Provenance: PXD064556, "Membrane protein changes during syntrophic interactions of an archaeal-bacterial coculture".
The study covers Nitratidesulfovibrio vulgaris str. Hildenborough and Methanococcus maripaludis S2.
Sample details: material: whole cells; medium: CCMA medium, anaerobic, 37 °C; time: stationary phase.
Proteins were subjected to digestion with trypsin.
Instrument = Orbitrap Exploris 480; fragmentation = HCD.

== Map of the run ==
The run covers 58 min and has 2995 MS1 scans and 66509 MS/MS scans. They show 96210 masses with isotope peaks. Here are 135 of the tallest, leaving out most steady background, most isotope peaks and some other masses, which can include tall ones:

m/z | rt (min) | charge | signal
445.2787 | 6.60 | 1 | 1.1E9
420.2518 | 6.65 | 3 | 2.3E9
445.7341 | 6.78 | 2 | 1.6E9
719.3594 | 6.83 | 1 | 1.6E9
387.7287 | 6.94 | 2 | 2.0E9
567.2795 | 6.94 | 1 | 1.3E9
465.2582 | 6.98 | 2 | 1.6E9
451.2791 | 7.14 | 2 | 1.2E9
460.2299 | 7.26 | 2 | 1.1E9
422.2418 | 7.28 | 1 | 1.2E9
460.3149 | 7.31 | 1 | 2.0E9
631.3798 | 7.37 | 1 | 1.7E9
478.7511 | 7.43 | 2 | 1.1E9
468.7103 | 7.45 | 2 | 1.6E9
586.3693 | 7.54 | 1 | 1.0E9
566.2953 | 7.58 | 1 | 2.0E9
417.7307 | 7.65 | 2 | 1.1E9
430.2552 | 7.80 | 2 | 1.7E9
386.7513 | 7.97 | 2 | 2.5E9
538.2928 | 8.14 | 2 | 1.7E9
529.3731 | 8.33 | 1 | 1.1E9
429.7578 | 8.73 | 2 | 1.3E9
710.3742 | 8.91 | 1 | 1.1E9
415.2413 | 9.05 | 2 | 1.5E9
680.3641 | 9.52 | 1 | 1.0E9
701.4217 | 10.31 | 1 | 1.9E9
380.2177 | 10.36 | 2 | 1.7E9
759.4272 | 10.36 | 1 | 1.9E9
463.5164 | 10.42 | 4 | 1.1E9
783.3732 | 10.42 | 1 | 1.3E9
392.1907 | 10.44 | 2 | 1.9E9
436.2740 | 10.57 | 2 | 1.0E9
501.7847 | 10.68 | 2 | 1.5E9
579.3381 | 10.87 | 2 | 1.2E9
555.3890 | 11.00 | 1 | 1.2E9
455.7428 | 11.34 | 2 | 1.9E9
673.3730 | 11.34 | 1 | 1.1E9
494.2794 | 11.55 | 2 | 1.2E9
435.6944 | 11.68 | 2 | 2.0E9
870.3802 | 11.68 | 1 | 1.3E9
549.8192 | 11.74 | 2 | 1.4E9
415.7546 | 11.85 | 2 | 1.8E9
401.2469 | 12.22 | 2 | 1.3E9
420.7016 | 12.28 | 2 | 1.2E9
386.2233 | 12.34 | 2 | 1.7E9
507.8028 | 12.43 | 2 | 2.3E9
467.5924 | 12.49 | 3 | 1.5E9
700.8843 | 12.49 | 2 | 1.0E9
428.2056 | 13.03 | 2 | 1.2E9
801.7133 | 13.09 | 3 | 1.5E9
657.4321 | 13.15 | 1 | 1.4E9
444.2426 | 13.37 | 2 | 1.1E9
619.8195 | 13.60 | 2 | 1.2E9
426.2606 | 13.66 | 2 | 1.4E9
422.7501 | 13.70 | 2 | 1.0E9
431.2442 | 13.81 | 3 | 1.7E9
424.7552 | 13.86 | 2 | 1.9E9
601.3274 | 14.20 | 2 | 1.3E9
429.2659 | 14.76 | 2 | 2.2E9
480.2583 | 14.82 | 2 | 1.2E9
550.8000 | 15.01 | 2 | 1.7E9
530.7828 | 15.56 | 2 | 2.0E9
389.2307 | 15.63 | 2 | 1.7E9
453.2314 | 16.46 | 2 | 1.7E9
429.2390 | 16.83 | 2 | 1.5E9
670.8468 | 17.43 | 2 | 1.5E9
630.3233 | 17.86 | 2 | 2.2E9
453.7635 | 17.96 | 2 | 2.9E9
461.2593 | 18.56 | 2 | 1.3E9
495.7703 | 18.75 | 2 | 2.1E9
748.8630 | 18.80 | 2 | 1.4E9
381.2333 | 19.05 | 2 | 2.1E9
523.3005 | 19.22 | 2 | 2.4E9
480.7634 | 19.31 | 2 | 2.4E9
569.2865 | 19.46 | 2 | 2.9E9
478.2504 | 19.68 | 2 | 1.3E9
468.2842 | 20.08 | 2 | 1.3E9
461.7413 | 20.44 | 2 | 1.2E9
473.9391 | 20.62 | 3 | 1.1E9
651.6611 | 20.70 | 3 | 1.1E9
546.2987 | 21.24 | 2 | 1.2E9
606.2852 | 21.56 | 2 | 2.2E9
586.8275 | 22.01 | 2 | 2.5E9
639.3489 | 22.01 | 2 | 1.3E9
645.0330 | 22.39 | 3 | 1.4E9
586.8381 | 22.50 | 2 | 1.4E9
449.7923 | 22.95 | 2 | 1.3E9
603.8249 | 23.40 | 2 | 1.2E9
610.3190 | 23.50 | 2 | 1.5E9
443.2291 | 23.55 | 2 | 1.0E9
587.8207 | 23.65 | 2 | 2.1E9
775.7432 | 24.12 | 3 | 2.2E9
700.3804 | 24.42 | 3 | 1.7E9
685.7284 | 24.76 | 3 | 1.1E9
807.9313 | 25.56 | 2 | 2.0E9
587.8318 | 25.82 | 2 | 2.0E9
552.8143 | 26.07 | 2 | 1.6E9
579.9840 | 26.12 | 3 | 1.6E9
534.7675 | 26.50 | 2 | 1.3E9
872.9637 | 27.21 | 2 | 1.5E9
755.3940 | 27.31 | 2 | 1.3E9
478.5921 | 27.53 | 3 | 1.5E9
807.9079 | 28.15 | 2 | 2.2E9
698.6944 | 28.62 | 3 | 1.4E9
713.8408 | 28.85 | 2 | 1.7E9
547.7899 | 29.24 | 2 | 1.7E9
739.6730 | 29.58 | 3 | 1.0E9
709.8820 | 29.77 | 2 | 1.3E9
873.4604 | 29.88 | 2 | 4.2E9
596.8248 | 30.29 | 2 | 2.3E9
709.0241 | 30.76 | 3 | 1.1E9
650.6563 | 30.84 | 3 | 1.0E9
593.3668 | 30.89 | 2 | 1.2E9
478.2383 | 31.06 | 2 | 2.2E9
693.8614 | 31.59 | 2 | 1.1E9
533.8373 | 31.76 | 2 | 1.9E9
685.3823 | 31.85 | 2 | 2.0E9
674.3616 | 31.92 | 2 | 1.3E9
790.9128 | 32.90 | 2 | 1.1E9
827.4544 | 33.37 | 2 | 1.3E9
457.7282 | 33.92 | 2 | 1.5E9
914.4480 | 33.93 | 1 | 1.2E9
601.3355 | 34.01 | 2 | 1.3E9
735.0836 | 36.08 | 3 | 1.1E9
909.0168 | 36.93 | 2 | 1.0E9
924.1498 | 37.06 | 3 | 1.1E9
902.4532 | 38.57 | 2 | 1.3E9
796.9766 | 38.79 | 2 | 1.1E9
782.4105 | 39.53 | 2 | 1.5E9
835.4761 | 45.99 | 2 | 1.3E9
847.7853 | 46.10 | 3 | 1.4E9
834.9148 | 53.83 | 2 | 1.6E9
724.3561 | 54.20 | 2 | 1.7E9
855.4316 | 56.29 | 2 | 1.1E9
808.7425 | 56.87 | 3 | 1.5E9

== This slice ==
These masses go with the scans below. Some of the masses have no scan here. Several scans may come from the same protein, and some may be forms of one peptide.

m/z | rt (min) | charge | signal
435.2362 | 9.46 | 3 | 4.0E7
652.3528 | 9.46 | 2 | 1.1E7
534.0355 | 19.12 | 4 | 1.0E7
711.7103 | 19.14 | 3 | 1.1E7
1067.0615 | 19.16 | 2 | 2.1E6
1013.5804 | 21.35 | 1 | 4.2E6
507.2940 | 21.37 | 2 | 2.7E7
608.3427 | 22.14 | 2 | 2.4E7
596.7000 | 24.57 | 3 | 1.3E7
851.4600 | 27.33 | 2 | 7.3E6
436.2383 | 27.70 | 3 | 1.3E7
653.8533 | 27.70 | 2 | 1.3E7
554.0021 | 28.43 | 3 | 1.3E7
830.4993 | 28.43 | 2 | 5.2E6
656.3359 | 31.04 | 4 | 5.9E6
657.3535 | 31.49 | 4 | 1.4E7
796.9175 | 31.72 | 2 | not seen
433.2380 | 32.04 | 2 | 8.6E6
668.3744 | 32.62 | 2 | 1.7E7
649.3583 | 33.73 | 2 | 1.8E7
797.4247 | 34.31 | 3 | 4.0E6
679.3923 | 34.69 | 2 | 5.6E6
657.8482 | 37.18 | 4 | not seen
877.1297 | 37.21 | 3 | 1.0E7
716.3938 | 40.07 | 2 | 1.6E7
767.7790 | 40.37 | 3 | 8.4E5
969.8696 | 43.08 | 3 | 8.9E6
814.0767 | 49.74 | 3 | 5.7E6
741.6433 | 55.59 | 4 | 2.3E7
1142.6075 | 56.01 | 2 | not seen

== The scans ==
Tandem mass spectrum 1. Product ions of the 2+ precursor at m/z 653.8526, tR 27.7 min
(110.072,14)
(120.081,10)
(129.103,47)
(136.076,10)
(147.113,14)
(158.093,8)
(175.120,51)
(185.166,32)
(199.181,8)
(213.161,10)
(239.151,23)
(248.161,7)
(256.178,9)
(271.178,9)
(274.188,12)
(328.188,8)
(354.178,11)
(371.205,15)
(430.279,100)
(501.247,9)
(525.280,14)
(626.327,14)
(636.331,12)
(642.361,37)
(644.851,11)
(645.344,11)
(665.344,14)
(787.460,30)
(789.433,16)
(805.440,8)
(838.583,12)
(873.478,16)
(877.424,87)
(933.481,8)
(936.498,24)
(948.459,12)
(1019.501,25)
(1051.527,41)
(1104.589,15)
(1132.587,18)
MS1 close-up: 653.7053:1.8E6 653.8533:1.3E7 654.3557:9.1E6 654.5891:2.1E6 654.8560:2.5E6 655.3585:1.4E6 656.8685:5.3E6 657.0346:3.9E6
Ions assigned:
175.12 → y1
430.28 → y4
642.36 → y6
789.43 → y7
936.50 → y8
1051.53 → y9
256.18 → b2
371.21 → b3
665.34 → b5
877.42 → b7
948.46 → b8
1019.50 → b9
1132.59 → b10
158.09 → y1-NH3
271.18 → y2-NH3
239.15 → b2-NH3
354.18 → b3-NH3
501.25 → b4-NH3
1104.59 → a10
644.85 → parent-H2O^2
645.34 → parent-NH3^2
120.08 → immonium F
Best match: VRDFFPDAALR (confident)
From: Ribosomal protein uS12 methylthiotransferase RimO (rimO, Q726F7, Nitratidesulfovibrio vulgaris)

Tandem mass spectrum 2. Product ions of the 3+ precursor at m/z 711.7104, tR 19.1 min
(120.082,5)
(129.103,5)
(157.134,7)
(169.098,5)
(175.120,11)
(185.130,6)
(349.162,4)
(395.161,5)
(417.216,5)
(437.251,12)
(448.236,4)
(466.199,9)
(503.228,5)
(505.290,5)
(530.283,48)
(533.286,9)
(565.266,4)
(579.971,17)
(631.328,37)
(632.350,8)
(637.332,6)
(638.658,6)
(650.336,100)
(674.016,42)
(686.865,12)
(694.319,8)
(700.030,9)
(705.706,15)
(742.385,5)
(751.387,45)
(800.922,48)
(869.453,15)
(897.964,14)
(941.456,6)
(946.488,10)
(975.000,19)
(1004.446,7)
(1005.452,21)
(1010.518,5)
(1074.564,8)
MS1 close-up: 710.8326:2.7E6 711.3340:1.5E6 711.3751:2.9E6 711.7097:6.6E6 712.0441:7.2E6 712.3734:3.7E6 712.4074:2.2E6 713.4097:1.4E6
Ions assigned:
175.12 → y1
437.25 → y8^2
530.28 → y10^2
637.33 → y12^2
686.87 → y13^2
751.39 → y14^2
800.92 → y15^2
869.45 → y16^2
897.96 → y17^2
946.49 → y18^2
631.33 → y18^3
975.00 → y19^2
650.34 → y19^3
1010.52 → y20^2
674.02 → y20^3
185.13 → b2
533.29 → b6
632.35 → b7
1074.56 → b11
742.39 → y14-H2O^2
157.13 → a2
505.29 → a6
705.71 → parent-H2O^3
349.16 → GPGH internal
Best match: LAGPGHVEVVDGEGTRELAAR (confident)
From: 2-oxoglutarate dehydrogenase, E3 component, lipoamide dehydrogenase (lpdA, Q72C61, Nitratidesulfovibrio vulgaris)

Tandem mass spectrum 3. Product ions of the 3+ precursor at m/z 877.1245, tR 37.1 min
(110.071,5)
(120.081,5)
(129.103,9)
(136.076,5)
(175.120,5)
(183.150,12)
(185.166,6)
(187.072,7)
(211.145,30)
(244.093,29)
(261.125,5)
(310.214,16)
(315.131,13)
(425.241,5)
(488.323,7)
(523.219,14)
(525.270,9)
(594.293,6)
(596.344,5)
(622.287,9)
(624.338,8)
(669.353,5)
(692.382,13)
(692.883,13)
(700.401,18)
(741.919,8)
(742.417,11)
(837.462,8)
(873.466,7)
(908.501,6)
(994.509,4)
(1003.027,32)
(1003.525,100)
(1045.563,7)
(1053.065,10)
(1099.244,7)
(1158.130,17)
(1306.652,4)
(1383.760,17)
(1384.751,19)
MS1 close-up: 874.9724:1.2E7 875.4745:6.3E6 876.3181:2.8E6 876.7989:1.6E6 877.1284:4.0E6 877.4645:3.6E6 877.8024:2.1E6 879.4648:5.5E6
Ions assigned:
175.12 → y1
488.32 → y4
700.40 → y6
837.46 → y7
908.50 → y8
1045.56 → y9
1384.75 → y12
692.88 → y12^2
742.42 → y13^2
873.47 → y15^2
1003.53 → y17^2
1053.07 → y18^2
1158.13 → y20^2
187.07 → b2
244.09 → b3
315.13 → b4
525.27 → b6
624.34 → b7
994.51 → y17-H2O^2
596.34 → a7
183.15 → PL-CO internal
211.15 → PL internal
261.13 → PY internal
310.21 → PLV internal
425.24 → DVPL internal
523.22 → PYFD internal
110.07 → immonium H
120.08 → immonium F
136.08 → immonium Y
Best match: DAGAPLVPYFDVPLQ[Deamidated]HAHPDILSR (possible)
From: Ribosomal protein uS12 methylthiotransferase RimO (rimO, Q726F7, Nitratidesulfovibrio vulgaris), if the peptide is right

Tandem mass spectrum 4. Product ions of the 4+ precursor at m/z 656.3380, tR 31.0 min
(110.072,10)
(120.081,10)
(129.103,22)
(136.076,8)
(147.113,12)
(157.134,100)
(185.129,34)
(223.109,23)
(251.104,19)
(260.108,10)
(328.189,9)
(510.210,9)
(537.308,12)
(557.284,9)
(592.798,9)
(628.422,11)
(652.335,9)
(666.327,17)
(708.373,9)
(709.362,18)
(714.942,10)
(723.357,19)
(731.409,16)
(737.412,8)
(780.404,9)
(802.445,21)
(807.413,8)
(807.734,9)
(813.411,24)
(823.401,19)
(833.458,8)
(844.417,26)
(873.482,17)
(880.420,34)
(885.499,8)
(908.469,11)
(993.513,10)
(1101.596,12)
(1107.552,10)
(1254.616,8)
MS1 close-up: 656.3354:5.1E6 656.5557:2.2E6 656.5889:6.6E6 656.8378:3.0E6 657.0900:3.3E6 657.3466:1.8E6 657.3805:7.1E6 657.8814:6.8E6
Ions assigned: nothing assigned
Best match: no confident match

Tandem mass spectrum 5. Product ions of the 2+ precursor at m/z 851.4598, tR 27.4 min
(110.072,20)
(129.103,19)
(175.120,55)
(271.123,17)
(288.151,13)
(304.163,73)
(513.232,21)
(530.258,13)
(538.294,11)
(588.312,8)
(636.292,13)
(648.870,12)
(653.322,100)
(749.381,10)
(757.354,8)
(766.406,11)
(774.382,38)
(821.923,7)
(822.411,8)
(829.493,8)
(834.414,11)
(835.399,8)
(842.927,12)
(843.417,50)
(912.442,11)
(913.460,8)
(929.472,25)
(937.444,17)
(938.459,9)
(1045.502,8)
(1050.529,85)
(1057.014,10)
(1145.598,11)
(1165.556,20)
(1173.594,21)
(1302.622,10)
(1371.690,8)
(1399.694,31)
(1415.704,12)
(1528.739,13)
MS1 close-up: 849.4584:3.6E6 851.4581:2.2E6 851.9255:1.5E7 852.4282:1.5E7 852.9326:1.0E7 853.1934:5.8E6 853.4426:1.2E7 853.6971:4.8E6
Ions assigned: nothing assigned
Best match: no reliable match

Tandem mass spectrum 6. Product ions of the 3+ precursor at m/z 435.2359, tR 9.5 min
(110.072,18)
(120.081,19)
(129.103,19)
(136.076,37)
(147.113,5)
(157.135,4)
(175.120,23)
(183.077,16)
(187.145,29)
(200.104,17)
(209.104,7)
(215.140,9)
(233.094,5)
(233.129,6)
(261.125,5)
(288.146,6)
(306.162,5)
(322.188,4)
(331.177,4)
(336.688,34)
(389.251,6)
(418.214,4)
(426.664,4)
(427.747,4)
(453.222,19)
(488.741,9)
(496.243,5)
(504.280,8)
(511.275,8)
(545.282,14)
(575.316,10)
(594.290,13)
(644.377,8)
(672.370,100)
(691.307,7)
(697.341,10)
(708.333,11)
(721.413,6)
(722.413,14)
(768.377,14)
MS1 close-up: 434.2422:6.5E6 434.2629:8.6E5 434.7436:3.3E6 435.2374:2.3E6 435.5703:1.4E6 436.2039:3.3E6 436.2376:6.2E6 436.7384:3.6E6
Ions assigned:
175.12 → y1
511.28 → y4
697.34 → y6
768.38 → y7
453.22 → y8^2
488.74 → y9^2
545.28 → y10^2
215.14 → b2
187.15 → a2
322.19 → LAH internal
110.07 → immonium H
Best match: TLLAHAADHQAR (confident)
From: 2-oxoglutarate dehydrogenase, E3 component, lipoamide dehydrogenase (lpdA, Q72C61, Nitratidesulfovibrio vulgaris)

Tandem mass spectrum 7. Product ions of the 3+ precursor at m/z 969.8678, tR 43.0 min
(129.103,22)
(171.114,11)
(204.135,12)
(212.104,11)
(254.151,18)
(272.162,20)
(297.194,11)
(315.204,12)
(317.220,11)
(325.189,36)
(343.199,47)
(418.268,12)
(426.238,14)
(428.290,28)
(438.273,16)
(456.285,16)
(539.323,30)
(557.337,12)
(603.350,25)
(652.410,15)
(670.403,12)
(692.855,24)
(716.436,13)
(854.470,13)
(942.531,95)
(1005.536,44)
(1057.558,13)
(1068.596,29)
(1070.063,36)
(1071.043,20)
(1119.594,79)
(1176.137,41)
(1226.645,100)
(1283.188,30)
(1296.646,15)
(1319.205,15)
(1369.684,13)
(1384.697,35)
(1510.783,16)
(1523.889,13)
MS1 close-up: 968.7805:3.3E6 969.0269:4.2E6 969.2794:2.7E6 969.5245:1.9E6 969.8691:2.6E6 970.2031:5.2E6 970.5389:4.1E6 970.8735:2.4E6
Ions assigned:
204.14 → y2
317.22 → y3
418.27 → y4
603.35 → y6
716.44 → y7
942.53 → y9
1057.56 → y10
1384.70 → y13
692.86 → y13^2
1005.54 → y19^2
1070.06 → y20^2
1119.59 → y21^2
1176.14 → y22^2
1283.19 → y24^2
171.11 → b2
272.16 → b3
343.20 → b4
456.29 → b5
557.34 → b6
1523.89 → b15
129.10 → y1-H2O
254.15 → b3-H2O
325.19 → b4-H2O
438.27 → b5-H2O
539.32 → b6-H2O
652.41 → b7-H2O
315.20 → a4
428.29 → a5
Best match: LGTAITIVEGLDRLAPTEDPEIGQTLGK (confident)
From: 2-oxoglutarate dehydrogenase, E3 component, lipoamide dehydrogenase (lpdA, Q72C61, Nitratidesulfovibrio vulgaris)

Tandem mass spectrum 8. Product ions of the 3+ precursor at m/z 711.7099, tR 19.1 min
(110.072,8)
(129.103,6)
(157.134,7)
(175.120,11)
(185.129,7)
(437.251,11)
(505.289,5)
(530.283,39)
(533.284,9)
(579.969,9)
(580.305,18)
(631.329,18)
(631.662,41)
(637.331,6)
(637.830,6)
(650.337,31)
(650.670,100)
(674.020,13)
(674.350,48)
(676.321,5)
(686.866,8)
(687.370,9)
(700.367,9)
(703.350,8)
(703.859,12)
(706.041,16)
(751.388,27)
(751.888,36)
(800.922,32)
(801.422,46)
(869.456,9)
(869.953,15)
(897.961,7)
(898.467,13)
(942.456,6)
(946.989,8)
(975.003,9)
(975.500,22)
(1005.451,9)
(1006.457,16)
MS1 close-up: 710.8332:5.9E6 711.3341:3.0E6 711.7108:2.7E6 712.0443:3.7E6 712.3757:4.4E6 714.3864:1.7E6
Same precursor as scan 2 and at about the same time. The peaks in common include scan 2's y13^2, y14^2, y15^2, y16^2, y17^2, y18^3, y19^2 and y19^3.
Ions assigned:
175.12 → y1
437.25 → y8^2
530.28 → y10^2
637.33 → y12^2
686.87 → y13^2
751.39 → y14^2
800.92 → y15^2
869.46 → y16^2
897.96 → y17^2
631.33 → y18^3
975.00 → y19^2
650.34 → y19^3
185.13 → b2
533.28 → b6
157.13 → a2
505.29 → a6
706.04 → parent-NH3^3
110.07 → immonium H
631.66 → y18^3 13C
637.83 → y12^2 13C
687.37 → y13^2 13C
751.89 → y14^2 13C
801.42 → y15^2 13C
869.95 → y16^2 13C
898.47 → y17^2 13C
975.50 → y19^2 13C
Best match: LAGPGHVEVVDGEGTRELAAR (confident)
From: 2-oxoglutarate dehydrogenase, E3 component, lipoamide dehydrogenase (lpdA, Q72C61, Nitratidesulfovibrio vulgaris)

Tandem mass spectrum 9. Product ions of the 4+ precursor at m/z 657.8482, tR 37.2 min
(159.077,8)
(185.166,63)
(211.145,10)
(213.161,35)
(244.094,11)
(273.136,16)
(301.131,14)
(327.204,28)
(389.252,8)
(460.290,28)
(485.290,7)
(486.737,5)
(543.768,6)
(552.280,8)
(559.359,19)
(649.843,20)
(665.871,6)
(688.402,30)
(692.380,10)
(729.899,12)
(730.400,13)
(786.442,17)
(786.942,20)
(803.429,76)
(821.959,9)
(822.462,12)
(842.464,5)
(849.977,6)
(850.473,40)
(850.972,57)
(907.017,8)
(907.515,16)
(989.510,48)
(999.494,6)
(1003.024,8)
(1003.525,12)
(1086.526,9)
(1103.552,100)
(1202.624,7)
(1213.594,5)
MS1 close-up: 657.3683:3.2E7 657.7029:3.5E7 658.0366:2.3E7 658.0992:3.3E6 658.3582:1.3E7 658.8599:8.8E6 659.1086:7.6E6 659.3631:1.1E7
Ions assigned:
692.38 → y12^2
1003.02 → y17^2
244.09 → b3
159.08 → a2
1003.53 → y17^2 13C
Best match: DAGAPLVPYFDVPLQHAHPDILSR (possible)
From: Ribosomal protein uS12 methylthiotransferase RimO (rimO, Q726F7, Nitratidesulfovibrio vulgaris), if the peptide is right
Likely interfering peptide: LVNWDEVATRL, charge 2, m/z 658.36; its peaks: b2 213.16, b3 327.20, y3 389.25, y4 460.29, y5 559.36, y6 688.40, y7 803.43, y8 989.51, y9 1103.55, y10 1202.62

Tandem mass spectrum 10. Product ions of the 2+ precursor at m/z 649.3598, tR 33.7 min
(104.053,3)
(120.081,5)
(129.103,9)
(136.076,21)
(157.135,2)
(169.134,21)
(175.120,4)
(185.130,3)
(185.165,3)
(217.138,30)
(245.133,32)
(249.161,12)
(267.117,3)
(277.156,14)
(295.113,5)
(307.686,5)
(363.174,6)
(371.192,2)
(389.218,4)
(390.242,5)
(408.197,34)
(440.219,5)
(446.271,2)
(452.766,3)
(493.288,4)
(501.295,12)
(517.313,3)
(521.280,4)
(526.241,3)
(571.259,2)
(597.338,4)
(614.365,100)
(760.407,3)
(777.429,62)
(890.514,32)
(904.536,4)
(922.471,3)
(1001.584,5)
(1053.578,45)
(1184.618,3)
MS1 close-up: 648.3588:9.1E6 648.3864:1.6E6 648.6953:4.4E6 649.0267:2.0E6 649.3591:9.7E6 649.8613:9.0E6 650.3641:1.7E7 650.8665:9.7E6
Ions assigned:
175.12 → y1
446.27 → y4
517.31 → y5
614.37 → y6
307.69 → y6^2
777.43 → y7
389.22 → y7^2
890.51 → y8
1053.58 → y9
1184.62 → y10
245.13 → b2
408.20 → b3
521.28 → b4
597.34 → y6-NH3
760.41 → y7-NH3
217.14 → a2
493.29 → a4
249.16 → YL-CO internal
267.12 → MY-CO internal
277.16 → YL internal
295.11 → MY internal
440.22 → YLY internal
571.26 → MYLY internal
104.05 → immonium M
136.08 → immonium Y
Best match: LMYLYPAGLTR (confident)
From: Ribosomal protein uS12 methylthiotransferase RimO (rimO, Q726F7, Nitratidesulfovibrio vulgaris)

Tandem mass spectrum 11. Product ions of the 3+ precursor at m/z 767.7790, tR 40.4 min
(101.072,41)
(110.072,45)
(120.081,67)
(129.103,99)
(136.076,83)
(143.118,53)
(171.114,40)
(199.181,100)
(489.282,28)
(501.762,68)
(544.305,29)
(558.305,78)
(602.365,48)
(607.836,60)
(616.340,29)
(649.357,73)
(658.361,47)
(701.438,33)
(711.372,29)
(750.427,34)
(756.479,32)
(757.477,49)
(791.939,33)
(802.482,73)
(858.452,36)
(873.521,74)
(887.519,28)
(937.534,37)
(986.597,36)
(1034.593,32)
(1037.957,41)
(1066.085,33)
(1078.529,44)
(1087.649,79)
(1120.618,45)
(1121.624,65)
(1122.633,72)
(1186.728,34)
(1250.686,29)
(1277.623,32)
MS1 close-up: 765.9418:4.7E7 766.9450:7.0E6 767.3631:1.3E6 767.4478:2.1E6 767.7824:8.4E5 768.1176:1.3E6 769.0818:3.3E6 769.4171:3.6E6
Ions assigned:
489.28 → y4
602.37 → y5
701.44 → y6
802.48 → y7
873.52 → y8
986.60 → y9
1087.65 → y10
1186.73 → y11
937.53 → y18^2
1122.63 → y22^2
171.11 → b2
501.76 → b11^2
558.31 → b12^2
607.84 → b13^2
658.36 → b14^2
750.43 → b16^2
649.36 → b14-H2O^2
791.94 → b17-H2O^2
143.12 → a2
101.07 → immonium Q
110.07 → immonium H
Best match: GISAVGHGVSHLVTLATVIVSQR (confident)
From: 2-oxoglutarate dehydrogenase, E3 component, lipoamide dehydrogenase (lpdA, Q72C61, Nitratidesulfovibrio vulgaris)

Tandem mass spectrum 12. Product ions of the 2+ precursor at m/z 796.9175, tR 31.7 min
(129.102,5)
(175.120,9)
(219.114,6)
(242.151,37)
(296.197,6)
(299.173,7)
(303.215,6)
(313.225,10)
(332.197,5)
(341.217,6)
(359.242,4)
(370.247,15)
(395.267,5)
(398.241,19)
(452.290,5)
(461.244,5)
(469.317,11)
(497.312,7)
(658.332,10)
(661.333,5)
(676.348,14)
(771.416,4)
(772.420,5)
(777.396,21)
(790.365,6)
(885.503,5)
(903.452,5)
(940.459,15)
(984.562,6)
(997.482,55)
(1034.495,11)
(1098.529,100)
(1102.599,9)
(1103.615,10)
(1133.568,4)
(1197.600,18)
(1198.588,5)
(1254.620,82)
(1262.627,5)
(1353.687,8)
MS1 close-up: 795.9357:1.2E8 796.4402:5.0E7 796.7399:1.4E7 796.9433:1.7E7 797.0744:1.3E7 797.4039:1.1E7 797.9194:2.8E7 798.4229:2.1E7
Ions assigned:
175.12 → y1
658.33 → y8
771.42 → y9
Best match: MTYDVVILGAGPGGSR (possible); LAGPGHVEVVDGEGTR (unlikely)
Another sequence also explains some of the peaks.
From: 2-oxoglutarate dehydrogenase, E3 component, lipoamide dehydrogenase (lpdA, Q72C61, Nitratidesulfovibrio vulgaris), if the peptide is right

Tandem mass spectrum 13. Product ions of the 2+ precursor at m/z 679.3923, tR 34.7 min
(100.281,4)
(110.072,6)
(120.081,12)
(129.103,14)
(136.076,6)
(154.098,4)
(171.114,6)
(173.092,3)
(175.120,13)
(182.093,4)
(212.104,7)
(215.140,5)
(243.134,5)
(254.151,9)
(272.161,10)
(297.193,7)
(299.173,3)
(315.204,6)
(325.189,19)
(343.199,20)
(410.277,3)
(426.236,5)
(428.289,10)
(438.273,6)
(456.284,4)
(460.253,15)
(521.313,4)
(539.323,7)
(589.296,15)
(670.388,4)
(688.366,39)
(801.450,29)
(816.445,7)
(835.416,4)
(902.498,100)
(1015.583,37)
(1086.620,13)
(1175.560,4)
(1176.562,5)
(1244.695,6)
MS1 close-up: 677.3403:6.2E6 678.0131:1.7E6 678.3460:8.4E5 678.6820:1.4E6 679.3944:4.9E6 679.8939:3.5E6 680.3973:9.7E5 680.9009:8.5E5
Compared with scan 7, the neutral mass is about 1549.81 Da lighter. The peaks in common include that scan's b2, b3, b4 and b5.
Ions assigned:
175.12 → y1
460.25 → y4
589.30 → y5
688.37 → y6
801.45 → y7
902.50 → y8
1015.58 → y9
1086.62 → y10
1244.70 → y12
171.11 → b2
272.16 → b3
343.20 → b4
456.28 → b5
254.15 → b3-H2O
325.19 → b4-H2O
438.27 → b5-H2O
539.32 → b6-H2O
315.20 → a4
428.29 → a5
670.39 → parent-H2O^2
173.09 → TA internal
215.14 → IT internal
Best match: LGTAITIVEGLDR (confident)
From: 2-oxoglutarate dehydrogenase, E3 component, lipoamide dehydrogenase (lpdA, Q72C61, Nitratidesulfovibrio vulgaris)

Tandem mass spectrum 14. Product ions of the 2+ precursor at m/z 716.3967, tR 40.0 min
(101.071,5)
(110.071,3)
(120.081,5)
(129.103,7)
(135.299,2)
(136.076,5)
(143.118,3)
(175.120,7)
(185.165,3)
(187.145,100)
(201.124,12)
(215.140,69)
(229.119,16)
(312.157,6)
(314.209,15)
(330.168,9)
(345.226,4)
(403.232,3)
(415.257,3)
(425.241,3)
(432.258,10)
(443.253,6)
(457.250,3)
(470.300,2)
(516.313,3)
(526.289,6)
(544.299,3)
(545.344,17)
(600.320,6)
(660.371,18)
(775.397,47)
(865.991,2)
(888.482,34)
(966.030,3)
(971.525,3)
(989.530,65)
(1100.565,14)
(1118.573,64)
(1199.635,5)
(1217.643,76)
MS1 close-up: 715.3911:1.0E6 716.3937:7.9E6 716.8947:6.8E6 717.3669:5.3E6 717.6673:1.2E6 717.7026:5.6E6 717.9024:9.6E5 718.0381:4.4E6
Ions assigned:
175.12 → y1
345.23 → y3
432.26 → y4
545.34 → y5
660.37 → y6
775.40 → y7
888.48 → y8
989.53 → y9
1118.57 → y10
1217.64 → y11
215.14 → b2
314.21 → b3
443.25 → b4
544.30 → b5
971.53 → y9-H2O
1100.57 → y10-H2O
1199.64 → y11-H2O
600.32 → y11-H2O^2
425.24 → b4-H2O
526.29 → b5-H2O
187.15 → a2
415.26 → a4
201.12 → LS internal
229.12 → VE internal
312.16 → VET-H2O internal
330.17 → VET internal
Best match: TIVETIDDLSGLR (confident)
From: Ribosomal protein uS12 methylthiotransferase RimO (rimO, Q726F7, Nitratidesulfovibrio vulgaris)

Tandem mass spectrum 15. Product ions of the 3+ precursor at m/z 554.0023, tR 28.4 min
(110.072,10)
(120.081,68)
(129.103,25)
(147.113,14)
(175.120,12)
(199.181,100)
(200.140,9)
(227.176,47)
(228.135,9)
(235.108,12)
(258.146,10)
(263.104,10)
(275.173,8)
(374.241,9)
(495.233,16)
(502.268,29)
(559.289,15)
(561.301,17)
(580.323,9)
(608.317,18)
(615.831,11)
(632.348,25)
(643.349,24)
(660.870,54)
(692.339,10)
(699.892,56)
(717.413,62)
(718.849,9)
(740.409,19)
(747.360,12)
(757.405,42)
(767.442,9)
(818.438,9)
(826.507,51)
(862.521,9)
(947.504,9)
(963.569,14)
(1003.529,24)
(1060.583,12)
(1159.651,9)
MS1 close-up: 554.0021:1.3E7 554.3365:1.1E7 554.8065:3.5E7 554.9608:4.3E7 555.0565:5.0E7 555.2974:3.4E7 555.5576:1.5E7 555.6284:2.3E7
Ions assigned:
147.11 → y1
275.17 → y2
374.24 → y3
826.51 → y7
963.57 → y8
660.87 → y13^2
717.41 → y14^2
227.18 → b2
129.10 → y1-H2O
258.15 → y2-NH3
199.18 → a2
200.14 → VQ-CO internal
228.14 → VQ internal
110.07 → immonium H
Best match: LLLGGTAAHPLLEVQK (confident)
From: 2-oxoglutarate dehydrogenase, E3 component, lipoamide dehydrogenase (lpdA, Q72C61, Nitratidesulfovibrio vulgaris)

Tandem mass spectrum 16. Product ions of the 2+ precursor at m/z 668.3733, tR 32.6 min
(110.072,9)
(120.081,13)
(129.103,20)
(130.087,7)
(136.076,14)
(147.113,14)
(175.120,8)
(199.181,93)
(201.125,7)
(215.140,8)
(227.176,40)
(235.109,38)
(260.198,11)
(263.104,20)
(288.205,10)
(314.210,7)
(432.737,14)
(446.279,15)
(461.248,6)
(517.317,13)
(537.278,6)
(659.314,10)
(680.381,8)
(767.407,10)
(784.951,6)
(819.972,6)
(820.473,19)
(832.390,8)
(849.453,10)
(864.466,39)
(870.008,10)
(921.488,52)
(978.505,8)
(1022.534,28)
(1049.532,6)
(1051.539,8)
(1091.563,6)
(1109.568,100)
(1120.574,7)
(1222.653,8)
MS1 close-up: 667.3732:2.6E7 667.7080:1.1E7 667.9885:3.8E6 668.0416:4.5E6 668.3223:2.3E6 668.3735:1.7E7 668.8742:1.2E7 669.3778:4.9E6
Ions assigned:
147.11 → y1
260.20 → y2
446.28 → y3
517.32 → y4
680.38 → y5
767.41 → y6
864.47 → y7
432.74 → y7^2
921.49 → y8
461.25 → y8^2
1022.53 → y9
1109.57 → y10
1222.65 → y11
227.18 → b2
314.21 → b3
129.10 → y1-H2O
130.09 → y1-NH3
1091.56 → y10-H2O
199.18 → a2
201.13 → LS internal
235.11 → YA internal
136.08 → immonium Y
Best match: LLSTGPSYAWLK (confident)
From: Ribosomal protein uS12 methylthiotransferase RimO (rimO, Q726F7, Nitratidesulfovibrio vulgaris)

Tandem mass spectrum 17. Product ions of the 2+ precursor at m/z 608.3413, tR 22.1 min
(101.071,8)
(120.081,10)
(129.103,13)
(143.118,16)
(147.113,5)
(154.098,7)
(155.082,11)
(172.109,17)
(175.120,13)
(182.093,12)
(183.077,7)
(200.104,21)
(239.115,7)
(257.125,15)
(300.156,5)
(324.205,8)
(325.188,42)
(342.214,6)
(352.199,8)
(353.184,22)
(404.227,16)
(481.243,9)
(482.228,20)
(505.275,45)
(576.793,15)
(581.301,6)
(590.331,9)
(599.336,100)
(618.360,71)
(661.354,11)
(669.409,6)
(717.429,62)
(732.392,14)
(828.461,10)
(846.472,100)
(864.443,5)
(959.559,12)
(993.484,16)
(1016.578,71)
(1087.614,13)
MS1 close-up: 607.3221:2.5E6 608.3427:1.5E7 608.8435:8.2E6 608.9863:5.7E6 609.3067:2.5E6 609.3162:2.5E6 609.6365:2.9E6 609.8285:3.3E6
Ions assigned:
175.12 → y1
404.23 → y4
505.28 → y5
618.36 → y6
717.43 → y7
846.47 → y8
959.56 → y9
1016.58 → y10
1087.61 → y11
200.10 → b2
257.13 → b3
828.46 → y8-H2O
182.09 → b2-H2O
183.08 → b2-NH3
239.12 → b3-H2O
352.20 → b4-H2O
353.18 → b4-NH3
481.24 → b5-H2O
482.23 → b5-NH3
581.30 → b6-NH3
101.07 → a1
172.11 → a2
599.34 → parent-H2O^2
300.16 → GIE internal
Best match: QAGIEVITGTAR (confident)
From: 2-oxoglutarate dehydrogenase, E3 component, lipoamide dehydrogenase (lpdA, Q72C61, Nitratidesulfovibrio vulgaris)
Likely interfering peptide: YRPQTFAEVAGQETVK, charge 3, m/z 608.65; its peaks: y1 147.11, y6 661.35, y7 732.39, b7 864.44, b8 993.48

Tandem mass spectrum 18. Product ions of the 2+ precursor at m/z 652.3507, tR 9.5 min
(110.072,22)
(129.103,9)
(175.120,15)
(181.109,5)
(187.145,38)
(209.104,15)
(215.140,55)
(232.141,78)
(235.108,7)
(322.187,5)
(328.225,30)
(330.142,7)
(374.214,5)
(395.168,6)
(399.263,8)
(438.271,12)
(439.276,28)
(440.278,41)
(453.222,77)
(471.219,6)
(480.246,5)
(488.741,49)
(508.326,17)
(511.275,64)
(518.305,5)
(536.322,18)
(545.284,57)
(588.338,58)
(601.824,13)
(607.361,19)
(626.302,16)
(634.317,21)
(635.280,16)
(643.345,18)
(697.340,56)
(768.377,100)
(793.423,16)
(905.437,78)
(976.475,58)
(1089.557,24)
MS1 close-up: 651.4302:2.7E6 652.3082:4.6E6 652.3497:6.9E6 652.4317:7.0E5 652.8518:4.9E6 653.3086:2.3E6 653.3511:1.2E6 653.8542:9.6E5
The same neutral mass as scan 6, at another charge and at about the same time. The peaks in common include that scan's b2, y1, y4, y6, y7, y8^2, y9^2 and y10^2.
Ions assigned:
175.12 → y1
374.21 → y3
511.28 → y4
626.30 → y5
697.34 → y6
768.38 → y7
905.44 → y8
453.22 → y8^2
976.48 → y9
488.74 → y9^2
1089.56 → y10
545.28 → y10^2
601.82 → y11^2
215.14 → b2
328.23 → b3
399.26 → b4
536.32 → b5
607.36 → b6
793.42 → b8
518.31 → b5-H2O
187.15 → a2
508.33 → a5
643.35 → parent-H2O^2
181.11 → AH-CO internal
209.10 → AH internal
322.19 → LAH internal
395.17 → HAAD internal
110.07 → immonium H
Best match: TLLAHAADHQAR (confident)
From: 2-oxoglutarate dehydrogenase, E3 component, lipoamide dehydrogenase (lpdA, Q72C61, Nitratidesulfovibrio vulgaris)

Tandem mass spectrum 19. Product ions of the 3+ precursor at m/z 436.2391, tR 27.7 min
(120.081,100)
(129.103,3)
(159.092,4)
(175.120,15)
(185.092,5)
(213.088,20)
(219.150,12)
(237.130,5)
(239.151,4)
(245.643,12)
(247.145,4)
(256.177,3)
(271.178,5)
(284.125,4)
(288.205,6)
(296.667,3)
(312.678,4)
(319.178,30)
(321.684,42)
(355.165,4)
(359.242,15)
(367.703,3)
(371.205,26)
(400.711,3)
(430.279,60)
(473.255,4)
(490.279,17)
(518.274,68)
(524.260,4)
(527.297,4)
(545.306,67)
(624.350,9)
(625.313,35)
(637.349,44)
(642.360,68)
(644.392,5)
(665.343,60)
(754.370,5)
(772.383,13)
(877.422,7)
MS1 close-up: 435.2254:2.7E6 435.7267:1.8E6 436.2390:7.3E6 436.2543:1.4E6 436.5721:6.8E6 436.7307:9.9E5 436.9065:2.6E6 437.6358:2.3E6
Same neutral mass as scan 1, at another charge and at about the same time. Recurring here: scan 1's b2, b3, b5, b7, y1, y4 and y6.
Ions assigned:
175.12 → y1
288.21 → y2
359.24 → y3
430.28 → y4
545.31 → y5
642.36 → y6
321.68 → y6^2
256.18 → b2
371.21 → b3
518.27 → b4
665.34 → b5
877.42 → b7
271.18 → y2-NH3
527.30 → y5-H2O
624.35 → y6-H2O
312.68 → y6-H2O^2
239.15 → b2-NH3
490.28 → a4
637.35 → a5
185.09 → PD-CO internal
213.09 → PD internal
284.13 → PDA internal
355.17 → PDAA internal
120.08 → immonium F
Best match: VRDFFPDAALR (confident)
From: Ribosomal protein uS12 methylthiotransferase RimO (rimO, Q726F7, Nitratidesulfovibrio vulgaris)

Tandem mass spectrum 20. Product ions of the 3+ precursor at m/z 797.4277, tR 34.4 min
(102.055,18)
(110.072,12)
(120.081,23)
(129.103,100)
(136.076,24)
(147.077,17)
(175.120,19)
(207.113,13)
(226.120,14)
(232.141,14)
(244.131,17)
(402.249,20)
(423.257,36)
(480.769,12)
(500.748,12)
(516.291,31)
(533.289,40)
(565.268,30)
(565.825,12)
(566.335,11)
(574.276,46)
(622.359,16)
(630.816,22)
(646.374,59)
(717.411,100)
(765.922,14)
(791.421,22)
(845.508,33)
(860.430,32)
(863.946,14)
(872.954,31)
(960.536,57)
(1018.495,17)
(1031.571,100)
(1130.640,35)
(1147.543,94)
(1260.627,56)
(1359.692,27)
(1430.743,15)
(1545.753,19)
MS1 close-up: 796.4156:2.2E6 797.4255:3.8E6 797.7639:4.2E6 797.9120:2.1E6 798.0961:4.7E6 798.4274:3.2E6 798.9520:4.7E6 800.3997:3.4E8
Ions assigned:
175.12 → y1
232.14 → y2
402.25 → y4
533.29 → y5
646.37 → y6
717.41 → y7
845.51 → y8
423.26 → y8^2
960.54 → y9
480.77 → y9^2
1031.57 → y10
516.29 → y10^2
1130.64 → y11
565.83 → y11^2
622.36 → y12^2
765.92 → y15^2
860.43 → b7
1018.50 → b9
1147.54 → b10
574.28 → b10^2
1260.63 → b11
630.82 → b11^2
1359.69 → b12
1430.74 → b13
1545.75 → b14
872.95 → b16^2
500.75 → b9-H2O^2
565.27 → b10-H2O^2
863.95 → b16-H2O^2
791.42 → parent-H2O^3
244.13 → DK internal
102.06 → immonium E
120.08 → immonium F
Best match: AQLRFEDGTELVADKALMAVGR (confident)
From: 2-oxoglutarate dehydrogenase, E3 component, lipoamide dehydrogenase (lpdA, Q72C61, Nitratidesulfovibrio vulgaris)

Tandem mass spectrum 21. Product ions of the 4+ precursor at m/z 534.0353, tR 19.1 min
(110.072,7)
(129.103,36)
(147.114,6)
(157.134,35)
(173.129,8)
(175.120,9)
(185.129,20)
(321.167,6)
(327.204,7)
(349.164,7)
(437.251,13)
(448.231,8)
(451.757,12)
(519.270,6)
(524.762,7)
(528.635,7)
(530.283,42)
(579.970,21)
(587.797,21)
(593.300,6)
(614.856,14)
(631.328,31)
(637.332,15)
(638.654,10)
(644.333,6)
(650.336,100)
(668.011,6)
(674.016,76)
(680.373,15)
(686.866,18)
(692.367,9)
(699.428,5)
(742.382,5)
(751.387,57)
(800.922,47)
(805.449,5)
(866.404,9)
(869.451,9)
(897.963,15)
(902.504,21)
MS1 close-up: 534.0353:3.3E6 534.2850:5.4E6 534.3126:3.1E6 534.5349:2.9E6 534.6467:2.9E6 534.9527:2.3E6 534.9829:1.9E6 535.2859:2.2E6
Same neutral mass as scan 2, at another charge and at about the same time. The peaks in common include scan 2's y13^2, y14^2, y15^2, y16^2, y17^2, y18^3, y19^3 and y20^3.
Ions assigned:
175.12 → y1
437.25 → y8^2
530.28 → y10^2
587.80 → y11^2
637.33 → y12^2
686.87 → y13^2
751.39 → y14^2
800.92 → y15^2
869.45 → y16^2
579.97 → y16^3
897.96 → y17^2
631.33 → y18^3
650.34 → y19^3
674.02 → y20^3
185.13 → b2
742.38 → y14-H2O^2
157.13 → a2
349.16 → GPGH internal
110.07 → immonium H
Best match: LAGPGHVEVVDGEGTRELAAR (confident)
From: 2-oxoglutarate dehydrogenase, E3 component, lipoamide dehydrogenase (lpdA, Q72C61, Nitratidesulfovibrio vulgaris)

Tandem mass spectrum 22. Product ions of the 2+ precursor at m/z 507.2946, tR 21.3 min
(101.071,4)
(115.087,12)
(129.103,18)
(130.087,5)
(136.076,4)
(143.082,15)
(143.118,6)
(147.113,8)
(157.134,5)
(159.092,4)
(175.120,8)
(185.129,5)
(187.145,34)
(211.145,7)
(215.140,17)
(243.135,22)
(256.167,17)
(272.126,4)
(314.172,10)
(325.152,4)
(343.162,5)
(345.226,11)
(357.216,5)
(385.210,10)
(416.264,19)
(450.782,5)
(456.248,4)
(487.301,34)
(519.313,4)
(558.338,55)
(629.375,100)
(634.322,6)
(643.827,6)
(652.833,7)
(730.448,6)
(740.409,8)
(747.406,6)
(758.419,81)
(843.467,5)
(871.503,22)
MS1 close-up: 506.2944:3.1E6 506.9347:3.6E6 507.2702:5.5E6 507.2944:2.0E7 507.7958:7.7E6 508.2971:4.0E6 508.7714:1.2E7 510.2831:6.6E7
Ions assigned:
175.12 → y1
345.23 → y3
416.26 → y4
487.30 → y5
558.34 → y6
629.38 → y7
758.42 → y8
871.50 → y9
143.08 → b2
256.17 → b3
385.21 → b4
456.25 → b5
740.41 → y8-H2O
115.09 → a2
357.22 → a4
157.13 → AL-CO internal
185.13 → AL internal
215.14 → LE-CO internal
243.14 → LE internal
272.13 → EAA internal
314.17 → ALE internal
343.16 → EAAA internal
Best match: AALEAAAAGLR (confident)
From: 2-oxoglutarate dehydrogenase, E3 component, lipoamide dehydrogenase (lpdA, Q72C61, Nitratidesulfovibrio vulgaris)

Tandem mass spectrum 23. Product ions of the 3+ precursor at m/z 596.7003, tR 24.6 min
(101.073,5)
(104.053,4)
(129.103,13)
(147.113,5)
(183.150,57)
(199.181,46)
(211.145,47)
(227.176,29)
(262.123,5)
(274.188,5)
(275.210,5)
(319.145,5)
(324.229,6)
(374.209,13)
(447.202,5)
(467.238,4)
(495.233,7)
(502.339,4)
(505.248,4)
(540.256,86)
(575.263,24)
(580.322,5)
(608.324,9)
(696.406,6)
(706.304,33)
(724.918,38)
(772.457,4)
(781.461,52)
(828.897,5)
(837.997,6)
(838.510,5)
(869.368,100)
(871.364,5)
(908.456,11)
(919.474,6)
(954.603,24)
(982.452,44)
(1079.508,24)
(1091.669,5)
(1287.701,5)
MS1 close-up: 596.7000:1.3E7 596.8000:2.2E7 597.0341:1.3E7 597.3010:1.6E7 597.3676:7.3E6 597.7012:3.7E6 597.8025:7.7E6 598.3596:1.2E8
Compared with scan 15, this peptide measures about 128.09 Da heavier. Shared peaks include that scan's b2 and y1. Moved by the same mass, divided by the ion's charge: scan 15's y3 to 502.34 (y4 here), y7 to 954.60 (y8 here), y8 to 1091.67 (y9 here), y13^2 to 724.92 (y14^2 here), y14^2 to 781.46 (y15^2 here).
Ions assigned:
147.11 → y1
275.21 → y2
502.34 → y4
954.60 → y8
1091.67 → y9
696.41 → y13^2
724.92 → y14^2
781.46 → y15^2
838.00 → y16^2
227.18 → b2
129.10 → y1-H2O
772.46 → y15-H2O^2
199.18 → a2
324.23 → PLL internal
101.07 → immonium Q
Best match: LLLGGTAAHPLLEVQKK (confident)
From: 2-oxoglutarate dehydrogenase, E3 component, lipoamide dehydrogenase (lpdA, Q72C61, Nitratidesulfovibrio vulgaris)

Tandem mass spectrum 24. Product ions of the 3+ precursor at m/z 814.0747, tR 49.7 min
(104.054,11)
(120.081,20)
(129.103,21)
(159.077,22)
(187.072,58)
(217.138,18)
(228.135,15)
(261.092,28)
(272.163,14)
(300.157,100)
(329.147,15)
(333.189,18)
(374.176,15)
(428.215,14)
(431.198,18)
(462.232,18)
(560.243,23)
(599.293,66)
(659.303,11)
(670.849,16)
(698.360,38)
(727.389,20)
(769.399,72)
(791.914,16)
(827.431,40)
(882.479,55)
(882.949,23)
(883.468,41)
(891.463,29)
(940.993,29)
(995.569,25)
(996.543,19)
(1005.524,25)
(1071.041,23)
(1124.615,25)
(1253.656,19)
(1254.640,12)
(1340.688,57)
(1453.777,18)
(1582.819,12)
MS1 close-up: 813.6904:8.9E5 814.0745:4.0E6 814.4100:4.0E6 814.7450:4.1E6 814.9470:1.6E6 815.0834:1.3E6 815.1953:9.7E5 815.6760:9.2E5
Ions assigned:
333.19 → y3
462.23 → y4
599.29 → y5
698.36 → y6
769.40 → y7
882.48 → y8
995.57 → y9
1124.62 → y10
1253.66 → y11
1340.69 → y12
670.85 → y12^2
1453.78 → y13
727.39 → y13^2
1582.82 → y14
791.91 → y14^2
827.43 → y15^2
891.46 → y16^2
940.99 → y17^2
1005.52 → y18^2
1071.04 → y19^2
187.07 → b2
300.16 → b3
431.20 → b4
560.24 → b5
659.30 → b6
882.95 → y16-NH3^2
159.08 → a2
272.16 → a3
228.14 → VQ internal
261.09 → ME internal
329.15 → QAE internal
374.18 → LME internal
428.22 → EVQA internal
104.05 → immonium M
Best match: DALMEVQAEISEELLAVHEGTR (confident)
From: Ribosomal protein uS12 methylthiotransferase RimO (rimO, Q726F7, Nitratidesulfovibrio vulgaris)

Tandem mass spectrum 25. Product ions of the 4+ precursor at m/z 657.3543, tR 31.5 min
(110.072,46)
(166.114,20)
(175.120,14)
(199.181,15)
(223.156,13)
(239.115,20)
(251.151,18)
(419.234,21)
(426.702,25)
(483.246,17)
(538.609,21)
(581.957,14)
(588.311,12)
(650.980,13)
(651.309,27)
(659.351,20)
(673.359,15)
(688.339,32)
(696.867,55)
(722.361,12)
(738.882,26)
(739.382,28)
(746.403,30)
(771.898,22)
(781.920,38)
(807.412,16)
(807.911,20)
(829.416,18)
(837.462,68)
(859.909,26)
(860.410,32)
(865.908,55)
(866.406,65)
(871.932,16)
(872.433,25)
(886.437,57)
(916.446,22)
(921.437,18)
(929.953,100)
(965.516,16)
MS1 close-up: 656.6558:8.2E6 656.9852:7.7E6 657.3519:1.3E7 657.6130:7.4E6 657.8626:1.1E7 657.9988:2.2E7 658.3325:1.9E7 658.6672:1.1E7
Ions assigned:
175.12 → y1
837.46 → y7
419.23 → y7^2
965.52 → y8
426.70 → b7^2
483.25 → b8^2
696.87 → b13^2
746.40 → b14^2
781.92 → b15^2
659.35 → b12-H2O^2
110.07 → immonium H
Best match: NRVDTEHLLGSLGVAVQPVEHLSR (probable)
From: Ribosomal protein uS12 methylthiotransferase RimO (rimO, Q726F7, Nitratidesulfovibrio vulgaris)

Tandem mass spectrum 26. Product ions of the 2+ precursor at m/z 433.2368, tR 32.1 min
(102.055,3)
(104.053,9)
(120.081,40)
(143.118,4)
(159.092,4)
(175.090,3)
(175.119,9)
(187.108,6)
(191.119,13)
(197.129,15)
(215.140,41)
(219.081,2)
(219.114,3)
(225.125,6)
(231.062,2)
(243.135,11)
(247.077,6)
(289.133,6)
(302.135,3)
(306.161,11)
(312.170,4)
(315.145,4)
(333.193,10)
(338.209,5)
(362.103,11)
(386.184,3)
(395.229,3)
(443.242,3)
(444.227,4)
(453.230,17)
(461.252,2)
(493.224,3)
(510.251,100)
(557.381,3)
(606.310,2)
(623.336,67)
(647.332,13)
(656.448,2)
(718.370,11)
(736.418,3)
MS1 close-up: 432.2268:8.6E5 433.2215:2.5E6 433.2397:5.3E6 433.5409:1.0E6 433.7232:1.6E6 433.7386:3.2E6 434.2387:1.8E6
Ions assigned:
175.12 → y1
306.16 → y2
453.23 → y3
510.25 → y4
623.34 → y5
312.17 → y5^2
736.42 → y6
243.14 → b2
289.13 → y2-NH3
493.22 → y4-NH3
606.31 → y5-NH3
225.13 → b2-H2O
338.21 → b3-H2O
395.23 → b4-H2O
102.06 → a1
215.14 → a2
104.05 → immonium M
120.08 → immonium F
Best match: ELLGFMR (confident)
From: Ribosomal protein uS12 methylthiotransferase RimO (rimO, Q726F7, Nitratidesulfovibrio vulgaris)

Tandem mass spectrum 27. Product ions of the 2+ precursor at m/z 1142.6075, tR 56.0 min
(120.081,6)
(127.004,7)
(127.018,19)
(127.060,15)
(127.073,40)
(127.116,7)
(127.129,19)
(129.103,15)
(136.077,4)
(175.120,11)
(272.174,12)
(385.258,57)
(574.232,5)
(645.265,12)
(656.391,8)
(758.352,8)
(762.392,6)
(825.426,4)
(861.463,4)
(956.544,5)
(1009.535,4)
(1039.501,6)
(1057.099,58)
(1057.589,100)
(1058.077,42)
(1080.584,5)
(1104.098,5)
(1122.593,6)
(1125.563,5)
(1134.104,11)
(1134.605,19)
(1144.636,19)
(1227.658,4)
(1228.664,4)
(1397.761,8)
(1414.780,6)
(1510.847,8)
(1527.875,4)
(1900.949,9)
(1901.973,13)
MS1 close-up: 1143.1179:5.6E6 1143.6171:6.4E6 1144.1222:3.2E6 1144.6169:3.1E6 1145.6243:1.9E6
Ions assigned: nothing assigned
Best match: no peptide assigned

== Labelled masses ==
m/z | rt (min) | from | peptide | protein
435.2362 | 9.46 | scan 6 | TLLAHAADHQAR | lpdA
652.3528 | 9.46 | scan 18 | TLLAHAADHQAR | lpdA
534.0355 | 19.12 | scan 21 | LAGPGHVEVVDGEGTRELAAR | lpdA
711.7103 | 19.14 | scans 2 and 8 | LAGPGHVEVVDGEGTRELAAR | lpdA
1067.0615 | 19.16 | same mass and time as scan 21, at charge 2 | LAGPGHVEVVDGEGTRELAAR | lpdA
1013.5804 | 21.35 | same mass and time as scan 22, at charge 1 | AALEAAAAGLR | lpdA
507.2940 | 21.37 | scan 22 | AALEAAAAGLR | lpdA
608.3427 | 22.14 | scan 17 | QAGIEVITGTAR | lpdA
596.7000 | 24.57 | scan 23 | LLLGGTAAHPLLEVQKK | lpdA
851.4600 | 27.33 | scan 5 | not assigned | -
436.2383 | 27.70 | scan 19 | VRDFFPDAALR | rimO
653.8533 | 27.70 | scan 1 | VRDFFPDAALR | rimO
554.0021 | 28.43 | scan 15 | LLLGGTAAHPLLEVQK | lpdA
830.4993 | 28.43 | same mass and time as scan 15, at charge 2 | LLLGGTAAHPLLEVQK | lpdA
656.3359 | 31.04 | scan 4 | not assigned | -
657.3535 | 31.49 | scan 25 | NRVDTEHLLGSLGVAVQPVEHLSR | rimO
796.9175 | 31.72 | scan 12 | MTYDVVILGAGPGGSR (only a guess) | lpdA, if the peptide is right
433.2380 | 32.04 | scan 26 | ELLGFMR | rimO
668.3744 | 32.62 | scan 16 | LLSTGPSYAWLK | rimO
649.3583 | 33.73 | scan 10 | LMYLYPAGLTR | rimO
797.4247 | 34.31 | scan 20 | AQLRFEDGTELVADKALMAVGR | lpdA
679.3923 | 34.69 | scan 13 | LGTAITIVEGLDR | lpdA
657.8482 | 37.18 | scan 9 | DAGAPLVPYFDVPLQHAHPDILSR (uncertain) | rimO, if the peptide is right
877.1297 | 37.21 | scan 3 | DAGAPLVPYFDVPLQ[Deamidated]HAHPDILSR (uncertain) | rimO, if the peptide is right
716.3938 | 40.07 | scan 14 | TIVETIDDLSGLR | rimO
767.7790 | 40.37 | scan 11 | GISAVGHGVSHLVTLATVIVSQR | lpdA
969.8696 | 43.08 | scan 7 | LGTAITIVEGLDRLAPTEDPEIGQTLGK | lpdA
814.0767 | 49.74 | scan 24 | DALMEVQAEISEELLAVHEGTR | rimO
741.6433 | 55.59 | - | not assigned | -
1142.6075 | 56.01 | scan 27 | not assigned | -

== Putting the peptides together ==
- Scans 1, 10, 14, 16, 19, 24, 25 and 26: 7 peptides of Ribosomal protein uS12 methylthiotransferase RimO (rimO, Q726F7, Nitratidesulfovibrio vulgaris). These scans cover residues 14-37, 59-71, 129-140, 222-239, 279-289 and 349-370 of its 430 residues. Scans 3 and 9 may belong here too.
- Scans 2, 6, 7, 8, 11, 13, 15, 17, 18, 20, 21, 22 and 23: 10 peptides of 2-oxoglutarate dehydrogenase, E3 component, lipoamide dehydrogenase (lpdA, Q72C61, Nitratidesulfovibrio vulgaris). These scans cover residues 17-27, 50-66, 102-134, 192-219, 244-265, 309-320 and 403-425 of its 456 residues. Scan 12 may belong here too.